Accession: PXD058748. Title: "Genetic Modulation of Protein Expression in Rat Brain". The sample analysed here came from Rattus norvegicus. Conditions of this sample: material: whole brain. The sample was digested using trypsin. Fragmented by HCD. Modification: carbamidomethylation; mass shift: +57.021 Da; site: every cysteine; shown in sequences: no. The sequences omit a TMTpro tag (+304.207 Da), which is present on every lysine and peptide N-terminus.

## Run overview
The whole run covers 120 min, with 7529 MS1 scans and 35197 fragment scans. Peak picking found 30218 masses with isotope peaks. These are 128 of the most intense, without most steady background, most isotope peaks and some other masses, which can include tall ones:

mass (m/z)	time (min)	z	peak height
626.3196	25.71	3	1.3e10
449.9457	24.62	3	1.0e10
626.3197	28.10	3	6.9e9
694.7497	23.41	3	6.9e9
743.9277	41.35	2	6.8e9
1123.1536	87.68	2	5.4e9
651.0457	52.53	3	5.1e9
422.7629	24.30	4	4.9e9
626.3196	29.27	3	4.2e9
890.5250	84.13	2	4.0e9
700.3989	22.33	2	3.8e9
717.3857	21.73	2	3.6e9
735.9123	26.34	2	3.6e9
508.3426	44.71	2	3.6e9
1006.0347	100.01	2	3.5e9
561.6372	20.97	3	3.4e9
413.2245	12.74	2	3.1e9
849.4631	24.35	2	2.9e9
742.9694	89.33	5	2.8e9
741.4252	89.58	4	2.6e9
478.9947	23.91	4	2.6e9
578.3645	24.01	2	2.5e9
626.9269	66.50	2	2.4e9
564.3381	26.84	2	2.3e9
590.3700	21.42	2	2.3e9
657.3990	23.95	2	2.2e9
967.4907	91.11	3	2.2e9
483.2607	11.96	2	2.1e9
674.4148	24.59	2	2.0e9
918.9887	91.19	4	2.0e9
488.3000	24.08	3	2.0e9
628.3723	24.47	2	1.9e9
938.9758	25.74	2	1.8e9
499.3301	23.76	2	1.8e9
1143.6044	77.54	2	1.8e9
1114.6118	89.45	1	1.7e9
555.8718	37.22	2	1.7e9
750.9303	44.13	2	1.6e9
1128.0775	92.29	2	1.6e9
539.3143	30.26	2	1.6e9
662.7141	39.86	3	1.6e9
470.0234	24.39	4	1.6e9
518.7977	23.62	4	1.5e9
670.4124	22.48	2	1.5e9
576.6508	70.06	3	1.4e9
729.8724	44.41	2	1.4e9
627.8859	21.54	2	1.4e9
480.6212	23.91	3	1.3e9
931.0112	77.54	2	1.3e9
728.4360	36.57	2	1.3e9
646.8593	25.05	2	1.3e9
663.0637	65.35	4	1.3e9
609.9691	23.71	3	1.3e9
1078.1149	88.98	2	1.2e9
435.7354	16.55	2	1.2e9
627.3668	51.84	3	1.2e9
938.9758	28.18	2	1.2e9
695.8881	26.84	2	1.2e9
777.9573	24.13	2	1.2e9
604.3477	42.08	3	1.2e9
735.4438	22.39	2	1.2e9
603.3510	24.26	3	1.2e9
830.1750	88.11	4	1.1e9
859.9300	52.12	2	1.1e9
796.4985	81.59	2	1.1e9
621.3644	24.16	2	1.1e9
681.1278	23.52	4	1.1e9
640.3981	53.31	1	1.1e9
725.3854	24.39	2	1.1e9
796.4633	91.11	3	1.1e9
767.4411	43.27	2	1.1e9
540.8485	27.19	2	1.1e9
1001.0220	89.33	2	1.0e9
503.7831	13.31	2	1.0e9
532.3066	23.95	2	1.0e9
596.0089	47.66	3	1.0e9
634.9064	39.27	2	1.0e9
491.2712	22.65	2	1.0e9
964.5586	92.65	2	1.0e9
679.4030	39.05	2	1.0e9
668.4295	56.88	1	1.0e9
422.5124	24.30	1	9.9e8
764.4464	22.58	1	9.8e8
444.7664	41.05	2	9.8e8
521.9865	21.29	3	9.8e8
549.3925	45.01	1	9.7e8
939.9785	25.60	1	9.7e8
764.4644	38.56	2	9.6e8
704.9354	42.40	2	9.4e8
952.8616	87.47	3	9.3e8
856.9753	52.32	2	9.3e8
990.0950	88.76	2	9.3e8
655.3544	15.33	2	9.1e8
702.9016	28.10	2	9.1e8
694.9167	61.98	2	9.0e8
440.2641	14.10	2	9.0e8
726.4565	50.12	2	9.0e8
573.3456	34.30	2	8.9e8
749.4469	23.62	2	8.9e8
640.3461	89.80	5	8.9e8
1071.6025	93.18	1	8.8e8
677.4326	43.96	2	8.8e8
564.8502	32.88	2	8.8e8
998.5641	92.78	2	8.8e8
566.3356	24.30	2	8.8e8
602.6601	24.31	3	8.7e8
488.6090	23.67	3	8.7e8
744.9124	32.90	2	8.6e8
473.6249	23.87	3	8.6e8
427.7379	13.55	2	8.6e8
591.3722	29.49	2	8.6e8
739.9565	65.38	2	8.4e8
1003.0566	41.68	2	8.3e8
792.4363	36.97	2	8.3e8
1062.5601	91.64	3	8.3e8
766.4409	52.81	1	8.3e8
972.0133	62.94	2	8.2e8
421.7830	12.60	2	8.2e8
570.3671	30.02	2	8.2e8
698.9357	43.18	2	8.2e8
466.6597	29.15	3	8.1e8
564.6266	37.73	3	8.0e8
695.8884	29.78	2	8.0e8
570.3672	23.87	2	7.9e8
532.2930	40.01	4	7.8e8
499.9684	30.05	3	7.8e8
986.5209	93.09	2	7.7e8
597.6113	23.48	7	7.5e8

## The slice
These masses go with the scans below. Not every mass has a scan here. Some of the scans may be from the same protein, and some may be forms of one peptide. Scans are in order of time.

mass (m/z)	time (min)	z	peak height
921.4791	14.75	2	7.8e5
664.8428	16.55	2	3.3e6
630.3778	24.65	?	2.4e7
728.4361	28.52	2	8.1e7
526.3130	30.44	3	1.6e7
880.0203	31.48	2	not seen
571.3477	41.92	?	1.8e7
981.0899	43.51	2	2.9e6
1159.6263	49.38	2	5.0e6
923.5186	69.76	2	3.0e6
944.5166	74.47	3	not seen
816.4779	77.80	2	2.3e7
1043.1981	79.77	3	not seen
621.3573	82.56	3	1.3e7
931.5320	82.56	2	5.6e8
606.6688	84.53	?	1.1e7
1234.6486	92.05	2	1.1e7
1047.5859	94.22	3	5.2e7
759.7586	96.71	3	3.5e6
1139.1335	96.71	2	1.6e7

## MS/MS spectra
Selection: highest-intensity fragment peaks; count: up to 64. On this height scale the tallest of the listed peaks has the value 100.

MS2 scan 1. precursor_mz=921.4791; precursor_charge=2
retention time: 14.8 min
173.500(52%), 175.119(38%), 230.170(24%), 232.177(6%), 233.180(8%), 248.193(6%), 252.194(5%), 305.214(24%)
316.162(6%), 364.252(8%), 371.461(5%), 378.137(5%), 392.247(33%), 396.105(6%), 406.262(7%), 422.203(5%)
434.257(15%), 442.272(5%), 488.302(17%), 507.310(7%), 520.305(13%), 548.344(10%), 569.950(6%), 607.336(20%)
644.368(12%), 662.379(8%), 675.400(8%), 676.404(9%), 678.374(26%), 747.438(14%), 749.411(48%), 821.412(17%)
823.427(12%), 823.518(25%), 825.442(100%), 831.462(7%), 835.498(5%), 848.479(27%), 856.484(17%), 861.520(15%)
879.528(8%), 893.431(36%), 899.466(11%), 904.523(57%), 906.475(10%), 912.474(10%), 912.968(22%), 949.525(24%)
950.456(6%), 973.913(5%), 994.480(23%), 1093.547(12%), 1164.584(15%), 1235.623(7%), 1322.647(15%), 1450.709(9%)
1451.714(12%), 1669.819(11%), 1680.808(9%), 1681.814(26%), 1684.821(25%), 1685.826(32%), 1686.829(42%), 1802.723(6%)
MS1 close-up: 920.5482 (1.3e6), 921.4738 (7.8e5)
Proposed peptides:
#1 SQSAAVTPSSTTSSAR | 99%
From: Proteasomal ubiquitin receptor ADRM1 (Adrm1, Q9JMB5)
Peak assignments: 175.119 is y1; 893.431 is y9; 994.480 is y10; 1093.547 is y11; 1164.584 is y12; 1235.623 is y13; 1322.647 is y14; 1450.709 is y15; 392.247 is b1; 520.305 is b2; 607.336 is b3; 678.374 is b4; 749.411 is b5; 848.479 is b6; 949.525 is b7; 316.162 is y3-NH3; 364.252 is a1; 912.474 is p-H2O++; 912.968 is p-NH3++; 305.214 is cleaved tag; 1451.714 is y15 isotope

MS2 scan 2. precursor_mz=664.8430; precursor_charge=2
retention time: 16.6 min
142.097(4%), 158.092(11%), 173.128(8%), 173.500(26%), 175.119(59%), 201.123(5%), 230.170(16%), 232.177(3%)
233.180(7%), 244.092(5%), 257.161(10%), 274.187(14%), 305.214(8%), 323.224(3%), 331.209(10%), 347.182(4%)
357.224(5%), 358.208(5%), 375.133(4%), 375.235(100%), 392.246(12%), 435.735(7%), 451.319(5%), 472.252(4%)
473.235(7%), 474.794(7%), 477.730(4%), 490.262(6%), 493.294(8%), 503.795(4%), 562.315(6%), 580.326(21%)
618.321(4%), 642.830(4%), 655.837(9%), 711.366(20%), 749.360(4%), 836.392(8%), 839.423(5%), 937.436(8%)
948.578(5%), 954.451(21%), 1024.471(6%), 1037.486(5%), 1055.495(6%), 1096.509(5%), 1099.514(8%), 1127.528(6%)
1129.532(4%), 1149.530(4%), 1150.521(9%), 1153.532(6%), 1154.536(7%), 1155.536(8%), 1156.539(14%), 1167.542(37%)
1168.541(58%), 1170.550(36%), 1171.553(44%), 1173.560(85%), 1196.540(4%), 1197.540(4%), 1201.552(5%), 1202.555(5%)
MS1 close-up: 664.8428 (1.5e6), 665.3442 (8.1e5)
Proposed peptides:
#1 STSMQDTVR | 99%
From: SH3 and multiple ankyrin repeat domains protein 3 (Shank3, Q9JLU4)
Peak assignments: 175.119 is y1; 274.187 is y2; 375.235 is y3; 490.262 is y4; 618.321 is y5; 749.360 is y6; 836.392 is y7; 937.436 is y8; 392.246 is b1; 493.294 is b2; 580.326 is b3; 711.366 is b4; 839.423 is b5; 954.451 is b6; 1055.495 is b7; 158.092 is y1-NH3; 257.161 is y2-NH3; 357.224 is y3-H2O; 358.208 is y3-NH3; 472.252 is y4-H2O; 473.235 is y4-NH3; 562.315 is b3-H2O; 1037.486 is b7-H2O; 655.837 is p-H2O++; 173.128 is TV-CO internal; 201.123 is TV internal; 244.092 is QD internal; 375.133 is MQD internal; 305.214 is cleaved tag

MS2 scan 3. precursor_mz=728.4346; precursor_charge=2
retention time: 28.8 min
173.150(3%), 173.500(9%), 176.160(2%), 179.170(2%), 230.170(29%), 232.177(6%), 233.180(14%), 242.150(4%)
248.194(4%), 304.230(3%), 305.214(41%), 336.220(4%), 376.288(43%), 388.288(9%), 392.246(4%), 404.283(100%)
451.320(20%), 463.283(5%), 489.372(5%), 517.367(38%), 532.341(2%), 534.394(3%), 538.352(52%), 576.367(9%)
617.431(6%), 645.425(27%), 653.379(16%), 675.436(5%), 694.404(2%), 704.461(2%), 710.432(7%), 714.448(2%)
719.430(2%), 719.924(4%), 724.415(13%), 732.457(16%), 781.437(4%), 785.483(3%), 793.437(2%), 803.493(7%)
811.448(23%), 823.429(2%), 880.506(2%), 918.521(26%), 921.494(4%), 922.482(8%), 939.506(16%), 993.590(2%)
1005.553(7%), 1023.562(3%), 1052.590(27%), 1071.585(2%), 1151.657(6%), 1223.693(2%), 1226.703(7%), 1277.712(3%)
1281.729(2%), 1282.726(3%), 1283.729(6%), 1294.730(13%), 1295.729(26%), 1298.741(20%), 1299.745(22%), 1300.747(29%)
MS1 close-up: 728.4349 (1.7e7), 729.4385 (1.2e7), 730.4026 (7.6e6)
Proposed peptides:
#1 VIQSADSK | 99%
From: Importin 5 (Ipo5, A0ABK0LAL4)
Peak assignments: 451.320 is y1; 538.352 is y2; 653.379 is y3; 724.415 is y4; 811.448 is y5; 939.506 is y6; 1052.590 is y7; 404.283 is b1; 517.367 is b2; 645.425 is b3; 732.457 is b4; 803.493 is b5; 918.521 is b6; 1005.553 is b7; 793.437 is y5-H2O; 921.494 is y6-H2O; 922.482 is y6-NH3; 714.448 is b4-H2O; 785.483 is b5-H2O; 376.288 is a1; 489.372 is a2; 617.431 is a3; 704.461 is a4; 719.430 is p-H2O++; 719.924 is p-NH3++; 242.150 is IQ internal; 305.214 is cleaved tag

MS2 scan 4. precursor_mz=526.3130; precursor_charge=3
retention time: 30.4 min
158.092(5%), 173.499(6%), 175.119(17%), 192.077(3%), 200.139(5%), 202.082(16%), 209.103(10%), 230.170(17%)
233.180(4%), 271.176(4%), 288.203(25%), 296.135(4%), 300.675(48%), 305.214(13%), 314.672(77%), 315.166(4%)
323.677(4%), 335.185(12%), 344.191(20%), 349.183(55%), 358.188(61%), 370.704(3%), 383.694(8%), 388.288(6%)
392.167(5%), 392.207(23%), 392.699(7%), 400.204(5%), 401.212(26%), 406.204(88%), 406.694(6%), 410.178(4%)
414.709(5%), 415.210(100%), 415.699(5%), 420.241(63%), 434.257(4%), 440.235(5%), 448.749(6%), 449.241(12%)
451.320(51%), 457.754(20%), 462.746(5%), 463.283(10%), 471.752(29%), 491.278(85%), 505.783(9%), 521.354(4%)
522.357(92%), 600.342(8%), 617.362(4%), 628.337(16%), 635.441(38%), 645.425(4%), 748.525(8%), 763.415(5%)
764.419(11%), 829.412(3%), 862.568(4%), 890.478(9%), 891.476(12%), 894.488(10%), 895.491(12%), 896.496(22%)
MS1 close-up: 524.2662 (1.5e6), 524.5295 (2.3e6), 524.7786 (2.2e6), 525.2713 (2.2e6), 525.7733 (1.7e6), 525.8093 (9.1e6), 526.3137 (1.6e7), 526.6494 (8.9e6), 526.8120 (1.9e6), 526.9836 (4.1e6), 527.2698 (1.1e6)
Proposed peptides:
#1 DAHSNLLAK | 99%
From: Glioblastoma amplified sequence (Nipsnap2, Q5RK08)
Peak assignments: 451.320 is y1; 522.357 is y2; 635.441 is y3; 748.525 is y4; 862.568 is y5; 420.241 is b1; 491.278 is b2; 628.337 is b3; 314.672 is b3++; 358.188 is b4++; 829.412 is b5; 415.210 is b5++; 471.752 is b6++; 349.183 is b4-H2O++; 406.204 is b5-H2O++; 406.694 is b5-NH3++; 462.746 is b6-H2O++; 463.283 is a2; 600.342 is a3; 202.082 is SN internal; 209.103 is AH internal; 296.135 is AHS internal; 315.166 is SNL internal; 410.178 is AHSN internal; 305.214 is cleaved tag

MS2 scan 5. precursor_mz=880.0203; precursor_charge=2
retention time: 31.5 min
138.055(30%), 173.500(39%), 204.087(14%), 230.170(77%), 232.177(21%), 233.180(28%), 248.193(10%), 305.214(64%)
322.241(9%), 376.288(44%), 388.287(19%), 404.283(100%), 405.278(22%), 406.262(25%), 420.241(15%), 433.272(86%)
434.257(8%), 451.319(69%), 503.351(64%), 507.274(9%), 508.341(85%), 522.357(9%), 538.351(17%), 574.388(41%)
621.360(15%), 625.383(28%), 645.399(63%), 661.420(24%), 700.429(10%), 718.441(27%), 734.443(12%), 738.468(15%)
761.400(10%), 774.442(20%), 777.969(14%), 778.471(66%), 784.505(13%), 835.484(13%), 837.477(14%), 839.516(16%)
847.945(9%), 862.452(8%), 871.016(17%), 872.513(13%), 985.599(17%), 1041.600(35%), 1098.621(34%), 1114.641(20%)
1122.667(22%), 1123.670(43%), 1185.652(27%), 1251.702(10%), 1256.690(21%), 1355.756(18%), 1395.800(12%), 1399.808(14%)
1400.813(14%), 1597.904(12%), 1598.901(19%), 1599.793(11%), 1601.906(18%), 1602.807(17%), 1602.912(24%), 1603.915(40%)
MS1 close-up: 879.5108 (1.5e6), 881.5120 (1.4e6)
Proposed peptides:
#1 VVASGPGLEHGK | 99%
From: Filamin B (Flnb, A0A0G2JXT8)
Peak assignments: 451.319 is y1; 508.341 is y2; 645.399 is y3; 774.442 is y4; 1041.600 is y7; 1098.621 is y8; 1185.652 is y9; 1256.690 is y10; 1355.756 is y11; 404.283 is b1; 503.351 is b2; 574.388 is b3; 661.420 is b4; 718.441 is b5; 872.513 is b7; 985.599 is b8; 1114.641 is b9; 1251.702 is b10; 700.429 is b5-H2O; 376.288 is a1; 871.016 is p-H2O++; 305.214 is cleaved tag

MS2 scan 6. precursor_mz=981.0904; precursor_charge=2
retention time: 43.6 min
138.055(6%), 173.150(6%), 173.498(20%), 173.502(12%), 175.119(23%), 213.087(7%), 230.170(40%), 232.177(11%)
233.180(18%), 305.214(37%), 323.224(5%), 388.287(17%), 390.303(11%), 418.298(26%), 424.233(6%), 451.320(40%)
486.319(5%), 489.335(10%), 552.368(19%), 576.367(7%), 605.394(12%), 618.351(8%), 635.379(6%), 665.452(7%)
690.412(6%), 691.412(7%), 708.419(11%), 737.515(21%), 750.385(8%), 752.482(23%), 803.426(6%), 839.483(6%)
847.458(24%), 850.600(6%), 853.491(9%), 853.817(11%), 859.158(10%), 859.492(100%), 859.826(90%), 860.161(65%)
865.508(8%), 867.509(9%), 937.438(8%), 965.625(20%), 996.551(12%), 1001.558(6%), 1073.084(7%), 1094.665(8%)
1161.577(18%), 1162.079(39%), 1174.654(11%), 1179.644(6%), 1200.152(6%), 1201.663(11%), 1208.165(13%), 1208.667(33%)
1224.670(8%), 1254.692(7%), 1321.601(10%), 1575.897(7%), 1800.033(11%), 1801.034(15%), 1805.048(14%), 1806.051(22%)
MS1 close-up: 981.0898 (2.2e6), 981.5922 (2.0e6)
Proposed peptides:
#1 KLDEDSLTK | 99%
From: non-specific serine/threonine protein kinase (Stk4, A0A8I5Y708)
Peak assignments: 451.320 is y1; 552.368 is y2; 665.452 is y3; 752.482 is y4; 867.509 is y5; 996.551 is y6; 1224.670 is y8; 737.515 is b1; 850.600 is b2; 965.625 is b3; 1094.665 is b4; 305.214 is cleaved tag

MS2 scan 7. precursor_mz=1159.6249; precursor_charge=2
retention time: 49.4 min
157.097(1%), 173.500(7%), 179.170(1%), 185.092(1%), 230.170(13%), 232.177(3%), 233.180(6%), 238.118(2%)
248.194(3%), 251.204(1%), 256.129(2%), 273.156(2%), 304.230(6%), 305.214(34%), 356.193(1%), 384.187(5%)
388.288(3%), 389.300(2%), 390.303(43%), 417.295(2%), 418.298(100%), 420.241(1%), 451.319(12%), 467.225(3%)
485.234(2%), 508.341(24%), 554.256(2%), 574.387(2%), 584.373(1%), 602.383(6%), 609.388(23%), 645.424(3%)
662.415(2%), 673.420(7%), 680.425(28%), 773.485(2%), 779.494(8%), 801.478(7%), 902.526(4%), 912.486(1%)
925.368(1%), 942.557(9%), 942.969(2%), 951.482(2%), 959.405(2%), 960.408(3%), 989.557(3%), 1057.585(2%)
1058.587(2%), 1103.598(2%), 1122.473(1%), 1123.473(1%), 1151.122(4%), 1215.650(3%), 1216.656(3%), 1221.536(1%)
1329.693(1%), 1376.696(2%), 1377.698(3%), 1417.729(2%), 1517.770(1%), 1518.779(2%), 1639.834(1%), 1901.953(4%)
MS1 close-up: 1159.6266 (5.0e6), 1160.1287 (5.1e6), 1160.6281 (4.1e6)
Proposed peptides:
#1 LPSAQTSNGTDYVATGK | 99%
From: Proline-rich coiled-coil 2C (Prrc2c, A0ABK0LXS5)
Peak assignments: 451.319 is y1; 508.341 is y2; 609.388 is y3; 680.425 is y4; 779.494 is y5; 942.557 is y6; 1057.585 is y7; 1215.650 is y9; 1329.693 is y10; 1517.770 is y12; 418.298 is b1; 602.383 is b3; 673.420 is b4; 801.478 is b5; 902.526 is b6; 989.557 is b7; 1103.598 is b8; 1376.696 is b11; 662.415 is y4-H2O; 584.373 is b3-H2O; 390.303 is a1; 574.387 is a3; 645.424 is a4; 773.485 is a5; 1151.122 is p-NH3++; 157.097 is PS-CO internal; 185.092 is PS internal; 238.118 is PSA-H2O internal; 256.129 is PSA internal; 384.187 is PSAQ internal; 485.234 is PSAQT internal; 305.214 is cleaved tag; 1058.587 is y7 isotope; 1216.656 is y9 isotope; 1377.698 is b11 isotope; 1518.779 is y12 isotope

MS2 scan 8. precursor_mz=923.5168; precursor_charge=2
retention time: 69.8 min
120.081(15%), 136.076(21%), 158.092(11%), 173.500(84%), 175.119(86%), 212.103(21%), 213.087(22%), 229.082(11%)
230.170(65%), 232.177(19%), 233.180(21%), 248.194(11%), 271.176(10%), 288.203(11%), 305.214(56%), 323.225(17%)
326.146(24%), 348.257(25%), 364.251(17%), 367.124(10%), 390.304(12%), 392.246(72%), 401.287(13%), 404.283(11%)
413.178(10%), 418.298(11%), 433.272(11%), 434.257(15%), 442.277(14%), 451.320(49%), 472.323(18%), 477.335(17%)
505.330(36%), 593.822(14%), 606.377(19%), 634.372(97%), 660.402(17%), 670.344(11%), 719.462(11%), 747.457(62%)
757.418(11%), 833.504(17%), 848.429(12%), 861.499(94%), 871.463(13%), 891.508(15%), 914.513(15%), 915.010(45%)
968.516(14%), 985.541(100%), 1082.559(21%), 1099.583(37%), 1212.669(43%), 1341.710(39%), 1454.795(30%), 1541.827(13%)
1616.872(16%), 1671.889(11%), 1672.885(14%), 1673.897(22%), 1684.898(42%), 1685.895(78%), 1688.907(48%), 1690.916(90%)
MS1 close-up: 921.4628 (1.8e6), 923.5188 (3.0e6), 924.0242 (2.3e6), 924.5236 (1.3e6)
Proposed peptides:
#1 SLELNPNNSTALLR | 99%
From: Protein SGT1 homolog (Sugt1, B0BN85)
Peak assignments: 175.119 is y1; 288.203 is y2; 401.287 is y3; 472.323 is y4; 660.402 is y6; 985.541 is y9; 1099.583 is y10; 1212.669 is y11; 1341.710 is y12; 1454.795 is y13; 392.246 is b1; 505.330 is b2; 634.372 is b3; 747.457 is b4; 861.499 is b5; 158.092 is y1-NH3; 271.176 is y2-NH3; 757.418 is y7-NH3; 871.463 is y8-NH3; 968.516 is y9-NH3; 1082.559 is y10-NH3; 364.251 is a1; 477.335 is a2; 606.377 is a3; 719.462 is a4; 833.504 is a5; 914.513 is p-H2O++; 915.010 is p-NH3++; 212.103 is NP internal; 326.146 is NPN internal; 413.178 is PNNS internal; 305.214 is cleaved tag

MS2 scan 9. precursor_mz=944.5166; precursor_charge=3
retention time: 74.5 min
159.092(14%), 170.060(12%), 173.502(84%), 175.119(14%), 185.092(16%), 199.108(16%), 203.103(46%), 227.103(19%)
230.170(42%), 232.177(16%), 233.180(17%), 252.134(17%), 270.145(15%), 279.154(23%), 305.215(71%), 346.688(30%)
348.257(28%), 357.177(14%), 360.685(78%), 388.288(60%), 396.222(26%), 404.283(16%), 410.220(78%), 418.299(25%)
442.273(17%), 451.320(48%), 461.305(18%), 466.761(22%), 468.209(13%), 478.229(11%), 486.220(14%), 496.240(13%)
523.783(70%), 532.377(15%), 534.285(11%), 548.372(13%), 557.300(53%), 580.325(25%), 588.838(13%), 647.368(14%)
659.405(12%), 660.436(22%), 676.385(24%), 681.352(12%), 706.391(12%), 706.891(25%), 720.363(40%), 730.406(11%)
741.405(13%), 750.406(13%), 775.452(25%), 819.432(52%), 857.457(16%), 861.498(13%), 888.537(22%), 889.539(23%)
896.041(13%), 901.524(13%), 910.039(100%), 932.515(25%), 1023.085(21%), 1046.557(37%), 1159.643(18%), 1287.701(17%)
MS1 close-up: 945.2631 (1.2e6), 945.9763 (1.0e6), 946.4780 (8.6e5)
Proposed peptides:
#1 HDYVLNIQVKPEPTASEVSP | 99%
From: Carbonic anhydrase 5B, mitochondrial (Ca5b, Q66HG6)
Peak assignments: 203.103 is y2; 442.273 is b1; 557.300 is b2; 279.154 is b2++; 720.363 is b3; 360.685 is b3++; 819.432 is b4; 410.220 is b4++; 932.515 is b5; 466.761 is b5++; 1046.557 is b6; 523.783 is b6++; 1159.643 is b7; 580.325 is b7++; 1287.701 is b8; 910.039 is b10++; 1023.085 is b12++; 185.092 is y2-H2O; 270.145 is b2-H2O++; 901.524 is b10-NH3++; 199.108 is PT internal; 227.103 is PE internal; 357.177 is PTAS internal; 486.220 is PTASE internal; 496.240 is PEPTA internal; 532.377 is VK internal; 659.405 is KPE internal; 660.436 is QVK internal; 305.215 is cleaved tag

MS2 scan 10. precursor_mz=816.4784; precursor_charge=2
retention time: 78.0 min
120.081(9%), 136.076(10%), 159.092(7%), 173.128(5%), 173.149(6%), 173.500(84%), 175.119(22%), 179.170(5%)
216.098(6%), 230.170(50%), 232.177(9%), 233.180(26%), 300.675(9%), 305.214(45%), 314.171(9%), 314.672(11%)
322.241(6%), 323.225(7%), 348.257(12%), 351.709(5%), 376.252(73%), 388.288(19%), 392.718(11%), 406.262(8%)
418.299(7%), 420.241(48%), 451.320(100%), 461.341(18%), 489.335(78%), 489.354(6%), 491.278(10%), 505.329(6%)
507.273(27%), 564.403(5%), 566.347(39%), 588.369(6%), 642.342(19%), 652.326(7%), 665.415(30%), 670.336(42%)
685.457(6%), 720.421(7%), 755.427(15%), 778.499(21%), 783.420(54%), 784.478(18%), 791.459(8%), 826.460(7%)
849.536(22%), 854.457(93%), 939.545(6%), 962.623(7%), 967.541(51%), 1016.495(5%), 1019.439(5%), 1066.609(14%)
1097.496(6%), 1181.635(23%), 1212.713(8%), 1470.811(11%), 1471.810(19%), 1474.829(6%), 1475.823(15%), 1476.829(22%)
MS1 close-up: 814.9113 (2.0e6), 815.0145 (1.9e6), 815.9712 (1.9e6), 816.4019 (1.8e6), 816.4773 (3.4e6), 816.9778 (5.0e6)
Proposed peptides:
#1 DSYLALVDK | 99%
From: Alsin (Als2, P0C5Y8)
Peak assignments: 451.320 is y1; 566.347 is y2; 665.415 is y3; 778.499 is y4; 849.536 is y5; 962.623 is y6; 1212.713 is y8; 420.241 is b1; 507.273 is b2; 670.336 is b3; 783.420 is b4; 854.457 is b5; 967.541 is b6; 1066.609 is b7; 1181.635 is b8; 652.326 is b3-H2O; 642.342 is a3; 755.427 is a4; 826.460 is a5; 939.545 is a6; 136.076 is immonium Y; 305.214 is cleaved tag

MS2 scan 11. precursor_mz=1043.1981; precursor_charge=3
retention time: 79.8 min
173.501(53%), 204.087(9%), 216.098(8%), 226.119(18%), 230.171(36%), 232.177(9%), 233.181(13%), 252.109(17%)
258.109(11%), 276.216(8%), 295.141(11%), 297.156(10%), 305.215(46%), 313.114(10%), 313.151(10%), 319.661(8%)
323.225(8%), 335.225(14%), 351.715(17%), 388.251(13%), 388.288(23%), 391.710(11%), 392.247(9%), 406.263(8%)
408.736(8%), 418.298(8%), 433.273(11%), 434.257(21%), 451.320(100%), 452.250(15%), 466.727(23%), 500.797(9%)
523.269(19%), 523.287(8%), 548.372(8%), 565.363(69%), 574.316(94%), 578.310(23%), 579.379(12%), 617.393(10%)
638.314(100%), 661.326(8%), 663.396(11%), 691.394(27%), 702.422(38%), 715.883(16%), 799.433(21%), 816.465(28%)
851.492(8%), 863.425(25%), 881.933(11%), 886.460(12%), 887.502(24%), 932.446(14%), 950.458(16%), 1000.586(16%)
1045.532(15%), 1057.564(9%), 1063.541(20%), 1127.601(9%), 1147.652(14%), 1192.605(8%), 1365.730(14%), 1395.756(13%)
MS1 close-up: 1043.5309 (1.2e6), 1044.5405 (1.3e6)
Proposed peptides:
#1 M(ox)ADPQSIQESQNLSMFLANHNK | 99%
From: a variant or close relative of Cytoplasmic FMR1-interacting protein (Cyfip2, A0A0G2JT63)
Peak assignments: 451.320 is y1; 565.363 is y2; 702.422 is y3; 351.715 is y3++; 816.465 is y4; 408.736 is y4++; 887.502 is y5; 1000.586 is y6; 500.797 is y6++; 1147.652 is y7; 1365.730 is y9; 452.250 is b1; 523.287 is b2; 638.314 is b3; 863.425 is b5; 950.458 is b6; 1063.541 is b7; 799.433 is y4-NH3; 574.316 is b3-CH4SO; 886.460 is b6-CH4SO; 932.446 is b6-H2O; 1045.532 is b7-H2O; 1127.601 is b8-CH4SO; 216.098 is QS internal; 226.119 is PQ internal; 252.109 is NH internal; 258.109 is QE internal; 295.141 is PQS-H2O internal; 313.151 is PQS internal; 305.215 is cleaved tag
Another precursor seems to contribute: EGSLPLQYEWQK/2 at m/z 1043.58, with 578.310 is b3; 579.379 is y2; 691.394 is b4; 1057.564 is y5; 1395.756 is y8

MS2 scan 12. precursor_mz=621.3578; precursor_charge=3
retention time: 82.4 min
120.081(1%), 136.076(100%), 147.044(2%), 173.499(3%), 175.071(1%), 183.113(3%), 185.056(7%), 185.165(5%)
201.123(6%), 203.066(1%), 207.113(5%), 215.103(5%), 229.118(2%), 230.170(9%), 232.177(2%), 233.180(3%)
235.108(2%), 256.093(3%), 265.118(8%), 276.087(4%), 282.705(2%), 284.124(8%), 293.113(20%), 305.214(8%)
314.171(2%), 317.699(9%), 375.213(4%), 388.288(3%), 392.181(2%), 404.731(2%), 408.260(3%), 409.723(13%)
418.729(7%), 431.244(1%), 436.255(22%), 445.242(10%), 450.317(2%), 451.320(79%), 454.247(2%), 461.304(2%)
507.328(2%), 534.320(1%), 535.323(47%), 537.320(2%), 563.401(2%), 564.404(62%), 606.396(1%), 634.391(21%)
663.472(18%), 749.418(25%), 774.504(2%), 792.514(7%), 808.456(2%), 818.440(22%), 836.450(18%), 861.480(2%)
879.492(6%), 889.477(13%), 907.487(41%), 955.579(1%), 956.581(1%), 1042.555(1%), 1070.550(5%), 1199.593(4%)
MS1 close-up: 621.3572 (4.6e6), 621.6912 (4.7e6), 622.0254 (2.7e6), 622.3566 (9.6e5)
Proposed peptides:
#1 MVVDSAYEVIK | 99%
From: L-lactate dehydrogenase B chain (Ldhb, P42123)
Peak assignments: 451.320 is y1; 564.404 is y2; 282.705 is y2++; 663.472 is y3; 792.514 is y4; 955.579 is y5; 436.255 is b1; 535.323 is b2; 634.391 is b3; 749.418 is b4; 836.450 is b5; 907.487 is b6; 1070.550 is b7; 1199.593 is b8; 774.504 is y4-H2O; 818.440 is b5-H2O; 889.477 is b6-H2O; 408.260 is a1; 507.328 is a2; 606.396 is a3; 808.456 is a5; 879.492 is a6; 1042.555 is a7; 175.071 is DS-CO internal; 185.056 is DS-H2O internal; 201.123 is EV-CO internal; 203.066 is DS internal; 207.113 is AY-CO internal; 215.103 is VD internal; 229.118 is EV internal; 235.108 is AY internal; 265.118 is YE-CO internal; 293.113 is YE internal; 314.171 is VVD internal; 392.181 is YEV internal; 136.076 is immonium Y; 305.214 is cleaved tag; 956.581 is y5 isotope

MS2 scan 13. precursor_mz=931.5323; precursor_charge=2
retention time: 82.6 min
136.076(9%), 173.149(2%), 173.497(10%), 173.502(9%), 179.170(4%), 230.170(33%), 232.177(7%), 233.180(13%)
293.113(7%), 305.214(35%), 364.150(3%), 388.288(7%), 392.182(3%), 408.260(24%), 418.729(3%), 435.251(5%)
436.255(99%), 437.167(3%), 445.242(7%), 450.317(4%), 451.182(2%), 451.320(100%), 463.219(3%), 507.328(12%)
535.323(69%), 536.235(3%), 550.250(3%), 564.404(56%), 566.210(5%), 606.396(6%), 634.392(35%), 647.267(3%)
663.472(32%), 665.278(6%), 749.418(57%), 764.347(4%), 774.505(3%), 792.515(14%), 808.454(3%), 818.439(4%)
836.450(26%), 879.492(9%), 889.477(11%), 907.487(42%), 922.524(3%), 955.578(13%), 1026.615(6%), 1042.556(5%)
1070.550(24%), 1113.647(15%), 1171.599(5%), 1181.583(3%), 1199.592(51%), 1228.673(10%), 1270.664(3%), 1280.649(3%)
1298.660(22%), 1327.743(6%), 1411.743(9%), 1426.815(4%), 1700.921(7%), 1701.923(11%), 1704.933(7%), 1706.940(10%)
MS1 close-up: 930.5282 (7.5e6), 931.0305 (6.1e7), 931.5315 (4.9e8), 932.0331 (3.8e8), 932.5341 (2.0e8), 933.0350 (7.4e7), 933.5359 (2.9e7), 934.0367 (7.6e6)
The same neutral mass as scan 12, in a different charge state and at about the same time. The peaks in common include that scan's b6, b7, b8, y1, y2, y3, y4 and y5.
Proposed peptides:
#1 MVVDSAYEVIK | 99%
From: L-lactate dehydrogenase B chain (Ldhb, P42123)
Peak assignments: 451.320 is y1; 564.404 is y2; 663.472 is y3; 792.515 is y4; 955.578 is y5; 1026.615 is y6; 1113.647 is y7; 1228.673 is y8; 1327.743 is y9; 1426.815 is y10; 436.255 is b1; 535.323 is b2; 634.392 is b3; 749.418 is b4; 836.450 is b5; 907.487 is b6; 1070.550 is b7; 1199.592 is b8; 1298.660 is b9; 1411.743 is b10; 774.505 is y4-H2O; 818.439 is b5-H2O; 889.477 is b6-H2O; 1181.583 is b8-H2O; 1280.649 is b9-H2O; 408.260 is a1; 507.328 is a2; 606.396 is a3; 808.454 is a5; 879.492 is a6; 1042.556 is a7; 1171.599 is a8; 1270.664 is a9; 922.524 is p-H2O++; 293.113 is YE internal; 364.150 is AYE internal; 392.182 is YEV internal; 437.167 is DSAY internal; 451.182 is SAYE internal; 463.219 is AYEV internal; 136.076 is immonium Y; 305.214 is cleaved tag

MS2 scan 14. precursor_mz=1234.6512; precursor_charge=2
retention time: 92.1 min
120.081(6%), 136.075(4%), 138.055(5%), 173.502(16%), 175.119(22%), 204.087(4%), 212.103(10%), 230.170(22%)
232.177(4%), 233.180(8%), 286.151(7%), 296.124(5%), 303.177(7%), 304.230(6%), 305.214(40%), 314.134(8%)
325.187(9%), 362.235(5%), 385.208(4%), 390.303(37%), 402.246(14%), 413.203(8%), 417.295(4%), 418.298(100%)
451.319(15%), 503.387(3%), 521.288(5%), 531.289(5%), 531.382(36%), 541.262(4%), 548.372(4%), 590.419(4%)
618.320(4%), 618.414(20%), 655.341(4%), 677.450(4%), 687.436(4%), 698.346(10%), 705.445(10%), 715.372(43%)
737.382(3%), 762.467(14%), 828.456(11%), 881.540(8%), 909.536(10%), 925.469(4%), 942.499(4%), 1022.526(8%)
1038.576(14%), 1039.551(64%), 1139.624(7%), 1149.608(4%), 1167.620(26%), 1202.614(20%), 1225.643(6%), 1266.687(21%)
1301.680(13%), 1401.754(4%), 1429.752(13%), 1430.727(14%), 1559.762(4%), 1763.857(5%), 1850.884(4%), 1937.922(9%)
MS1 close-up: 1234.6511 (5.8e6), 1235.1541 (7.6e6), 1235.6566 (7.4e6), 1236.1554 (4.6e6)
Proposed peptides:
#1 LLSSGFEEVYPNLPSEVQR | 99%
From: a variant or close relative of Importin 5 (Ipo5, A0ABK0LAL4)
Peak assignments: 175.119 is y1; 303.177 is y2; 402.246 is y3; 531.289 is y4; 618.320 is y5; 715.372 is y6; 828.456 is y7; 942.499 is y8; 1039.551 is y9; 1202.614 is y10; 1301.680 is y11; 1430.727 is y12; 1559.762 is y13; 1763.857 is y15; 1850.884 is y16; 1937.922 is y17; 418.298 is b1; 531.382 is b2; 618.414 is b3; 705.445 is b4; 762.467 is b5; 909.536 is b6; 1038.576 is b7; 1167.620 is b8; 1266.687 is b9; 1429.752 is b10; 286.151 is y2-NH3; 698.346 is y6-NH3; 925.469 is y8-NH3; 1022.526 is y9-NH3; 687.436 is b4-H2O; 1149.608 is b8-H2O; 390.303 is a1; 503.387 is a2; 590.419 is a3; 677.450 is a4; 881.540 is a6; 1139.624 is a8; 1401.754 is a10; 1225.643 is p-H2O++; 212.103 is PN internal; 296.124 is PSE-H2O internal; 314.134 is PSE internal; 325.187 is PNL internal; 413.203 is PSEV internal; 541.262 is PSEVQ internal; 120.081 is immonium F; 136.075 is immonium Y; 305.214 is cleaved tag

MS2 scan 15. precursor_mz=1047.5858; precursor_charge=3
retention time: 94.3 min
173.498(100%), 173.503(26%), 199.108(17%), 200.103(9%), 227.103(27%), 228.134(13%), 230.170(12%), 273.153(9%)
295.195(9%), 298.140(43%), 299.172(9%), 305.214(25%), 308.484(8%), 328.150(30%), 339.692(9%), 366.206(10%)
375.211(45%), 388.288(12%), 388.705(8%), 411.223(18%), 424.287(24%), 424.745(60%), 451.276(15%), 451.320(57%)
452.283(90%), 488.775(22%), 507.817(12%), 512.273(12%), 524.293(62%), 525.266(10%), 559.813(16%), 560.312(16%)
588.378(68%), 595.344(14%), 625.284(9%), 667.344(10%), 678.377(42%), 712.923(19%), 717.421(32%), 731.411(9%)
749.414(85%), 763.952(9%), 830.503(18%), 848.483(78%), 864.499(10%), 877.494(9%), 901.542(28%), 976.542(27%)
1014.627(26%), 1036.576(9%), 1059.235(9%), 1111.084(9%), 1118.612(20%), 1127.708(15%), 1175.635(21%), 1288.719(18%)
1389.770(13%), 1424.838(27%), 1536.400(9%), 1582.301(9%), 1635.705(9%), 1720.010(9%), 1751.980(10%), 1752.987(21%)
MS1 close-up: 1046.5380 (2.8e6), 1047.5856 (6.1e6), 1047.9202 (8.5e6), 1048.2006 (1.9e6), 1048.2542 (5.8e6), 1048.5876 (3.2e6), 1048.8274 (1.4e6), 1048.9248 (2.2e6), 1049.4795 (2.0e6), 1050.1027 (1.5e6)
Proposed peptides:
#1 FPEAVQAAGLTPETPAEILALEHK | 99%
From: Threonine synthase-like 2 (Thnsl2, Q5M7T9)
Peak assignments: 451.320 is y1; 588.378 is y2; 717.421 is y3; 830.503 is y4; 901.542 is y5; 451.276 is y5++; 1014.627 is y6; 507.817 is y6++; 1127.708 is y7; 1424.838 is y10; 712.923 is y10++; 1751.980 is y13; 452.283 is b1; 678.377 is b3; 749.414 is b4; 848.483 is b5; 976.542 is b6; 1118.612 is b8; 1175.635 is b9; 1288.719 is b10; 1389.770 is b11; 424.287 is a1; 199.108 is TP internal; 200.103 is QA internal; 227.103 is PE internal; 228.134 is VQ internal; 298.140 is PEA internal; 299.172 is AVQ internal; 328.150 is TPE internal; 411.223 is PAEI internal; 525.266 is PEAVQ internal; 595.344 is PAEILA internal; 625.284 is PETPAE internal; 305.214 is cleaved tag

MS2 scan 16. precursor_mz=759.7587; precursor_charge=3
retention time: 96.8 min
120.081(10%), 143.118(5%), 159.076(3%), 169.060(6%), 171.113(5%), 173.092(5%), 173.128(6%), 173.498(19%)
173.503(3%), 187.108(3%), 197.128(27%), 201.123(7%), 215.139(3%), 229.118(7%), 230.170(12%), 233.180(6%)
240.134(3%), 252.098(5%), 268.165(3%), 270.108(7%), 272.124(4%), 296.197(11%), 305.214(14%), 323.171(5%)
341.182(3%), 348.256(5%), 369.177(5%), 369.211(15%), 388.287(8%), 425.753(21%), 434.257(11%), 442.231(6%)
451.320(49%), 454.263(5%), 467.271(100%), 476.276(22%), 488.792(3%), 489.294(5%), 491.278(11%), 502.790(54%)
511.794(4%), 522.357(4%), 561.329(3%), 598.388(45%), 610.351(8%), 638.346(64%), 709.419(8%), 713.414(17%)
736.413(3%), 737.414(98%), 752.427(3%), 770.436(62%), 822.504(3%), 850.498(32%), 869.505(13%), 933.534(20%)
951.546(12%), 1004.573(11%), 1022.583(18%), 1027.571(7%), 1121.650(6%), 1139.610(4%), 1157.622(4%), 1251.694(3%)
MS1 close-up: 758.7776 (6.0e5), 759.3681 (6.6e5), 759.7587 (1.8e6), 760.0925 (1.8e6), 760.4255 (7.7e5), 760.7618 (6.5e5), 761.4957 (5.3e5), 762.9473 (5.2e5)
Proposed peptides:
#1 EGFVLTAVEGTVGDFK | 99%
From: Nodal modulator 1 (Nomo1, D3ZSA9)
Peak assignments: 451.320 is y1; 598.388 is y2; 713.414 is y3; 770.436 is y4; 869.505 is y5; 1027.571 is y7; 434.257 is b1; 491.278 is b2; 638.346 is b3; 737.414 is b4; 850.498 is b5; 951.546 is b6; 1022.583 is b7; 1121.650 is b8; 752.427 is y4-H2O; 933.534 is b6-H2O; 1004.573 is b7-H2O; 610.351 is a3; 709.419 is a4; 822.504 is a5; 143.118 is AV-CO internal; 159.076 is GT internal; 171.113 is AV internal; 173.092 is TA internal; 173.128 is TV-CO internal; 197.128 is LT-H2O internal; 201.123 is TV internal; 215.139 is LT internal; 229.118 is VE internal; 272.124 is VGD internal; 120.081 is immonium F; 305.214 is cleaved tag

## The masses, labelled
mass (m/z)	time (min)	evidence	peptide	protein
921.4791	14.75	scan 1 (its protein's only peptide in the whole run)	SQSAAVTPSSTTSSAR	Adrm1 (rests on one peptide)
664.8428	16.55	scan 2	STSMQDTVR	Shank3
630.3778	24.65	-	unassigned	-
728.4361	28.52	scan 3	VIQSADSK	Ipo5
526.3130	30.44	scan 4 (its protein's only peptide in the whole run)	DAHSNLLAK	Nipsnap2 (rests on one peptide)
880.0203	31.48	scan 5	VVASGPGLEHGK	Flnb
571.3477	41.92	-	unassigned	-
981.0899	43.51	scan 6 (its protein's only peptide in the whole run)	KLDEDSLTK	Stk4 (rests on one peptide)
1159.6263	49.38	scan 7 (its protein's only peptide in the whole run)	LPSAQTSNGTDYVATGK	Prrc2c (rests on one peptide)
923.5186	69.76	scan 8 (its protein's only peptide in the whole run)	SLELNPNNSTALLR	Sugt1 (rests on one peptide)
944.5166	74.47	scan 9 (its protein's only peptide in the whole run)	HDYVLNIQVKPEPTASEVSP	Ca5b (rests on one peptide)
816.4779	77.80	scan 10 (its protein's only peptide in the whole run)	DSYLALVDK	Als2 (rests on one peptide)
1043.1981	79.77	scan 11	M(ox)ADPQSIQESQNLSMFLANHNK	a variant or close relative of Cyfip2
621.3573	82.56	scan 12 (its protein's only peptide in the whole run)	MVVDSAYEVIK	Ldhb (rests on one peptide)
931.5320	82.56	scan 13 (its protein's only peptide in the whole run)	MVVDSAYEVIK	Ldhb (rests on one peptide)
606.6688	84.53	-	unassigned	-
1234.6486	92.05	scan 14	LLSSGFEEVYPNLPSEVQR	a variant or close relative of Ipo5
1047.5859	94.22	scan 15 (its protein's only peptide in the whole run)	FPEAVQAAGLTPETPAEILALEHK	Thnsl2 (rests on one peptide)
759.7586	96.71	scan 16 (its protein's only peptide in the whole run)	EGFVLTAVEGTVGDFK	Nomo1 (rests on one peptide)
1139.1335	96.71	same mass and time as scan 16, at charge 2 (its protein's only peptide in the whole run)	EGFVLTAVEGTVGDFK	Nomo1 (rests on one peptide)

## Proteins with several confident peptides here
- Scans 3 and 14: 2 peptides of Importin 5 (Ipo5, A0ABK0LAL4) or of its close relatives.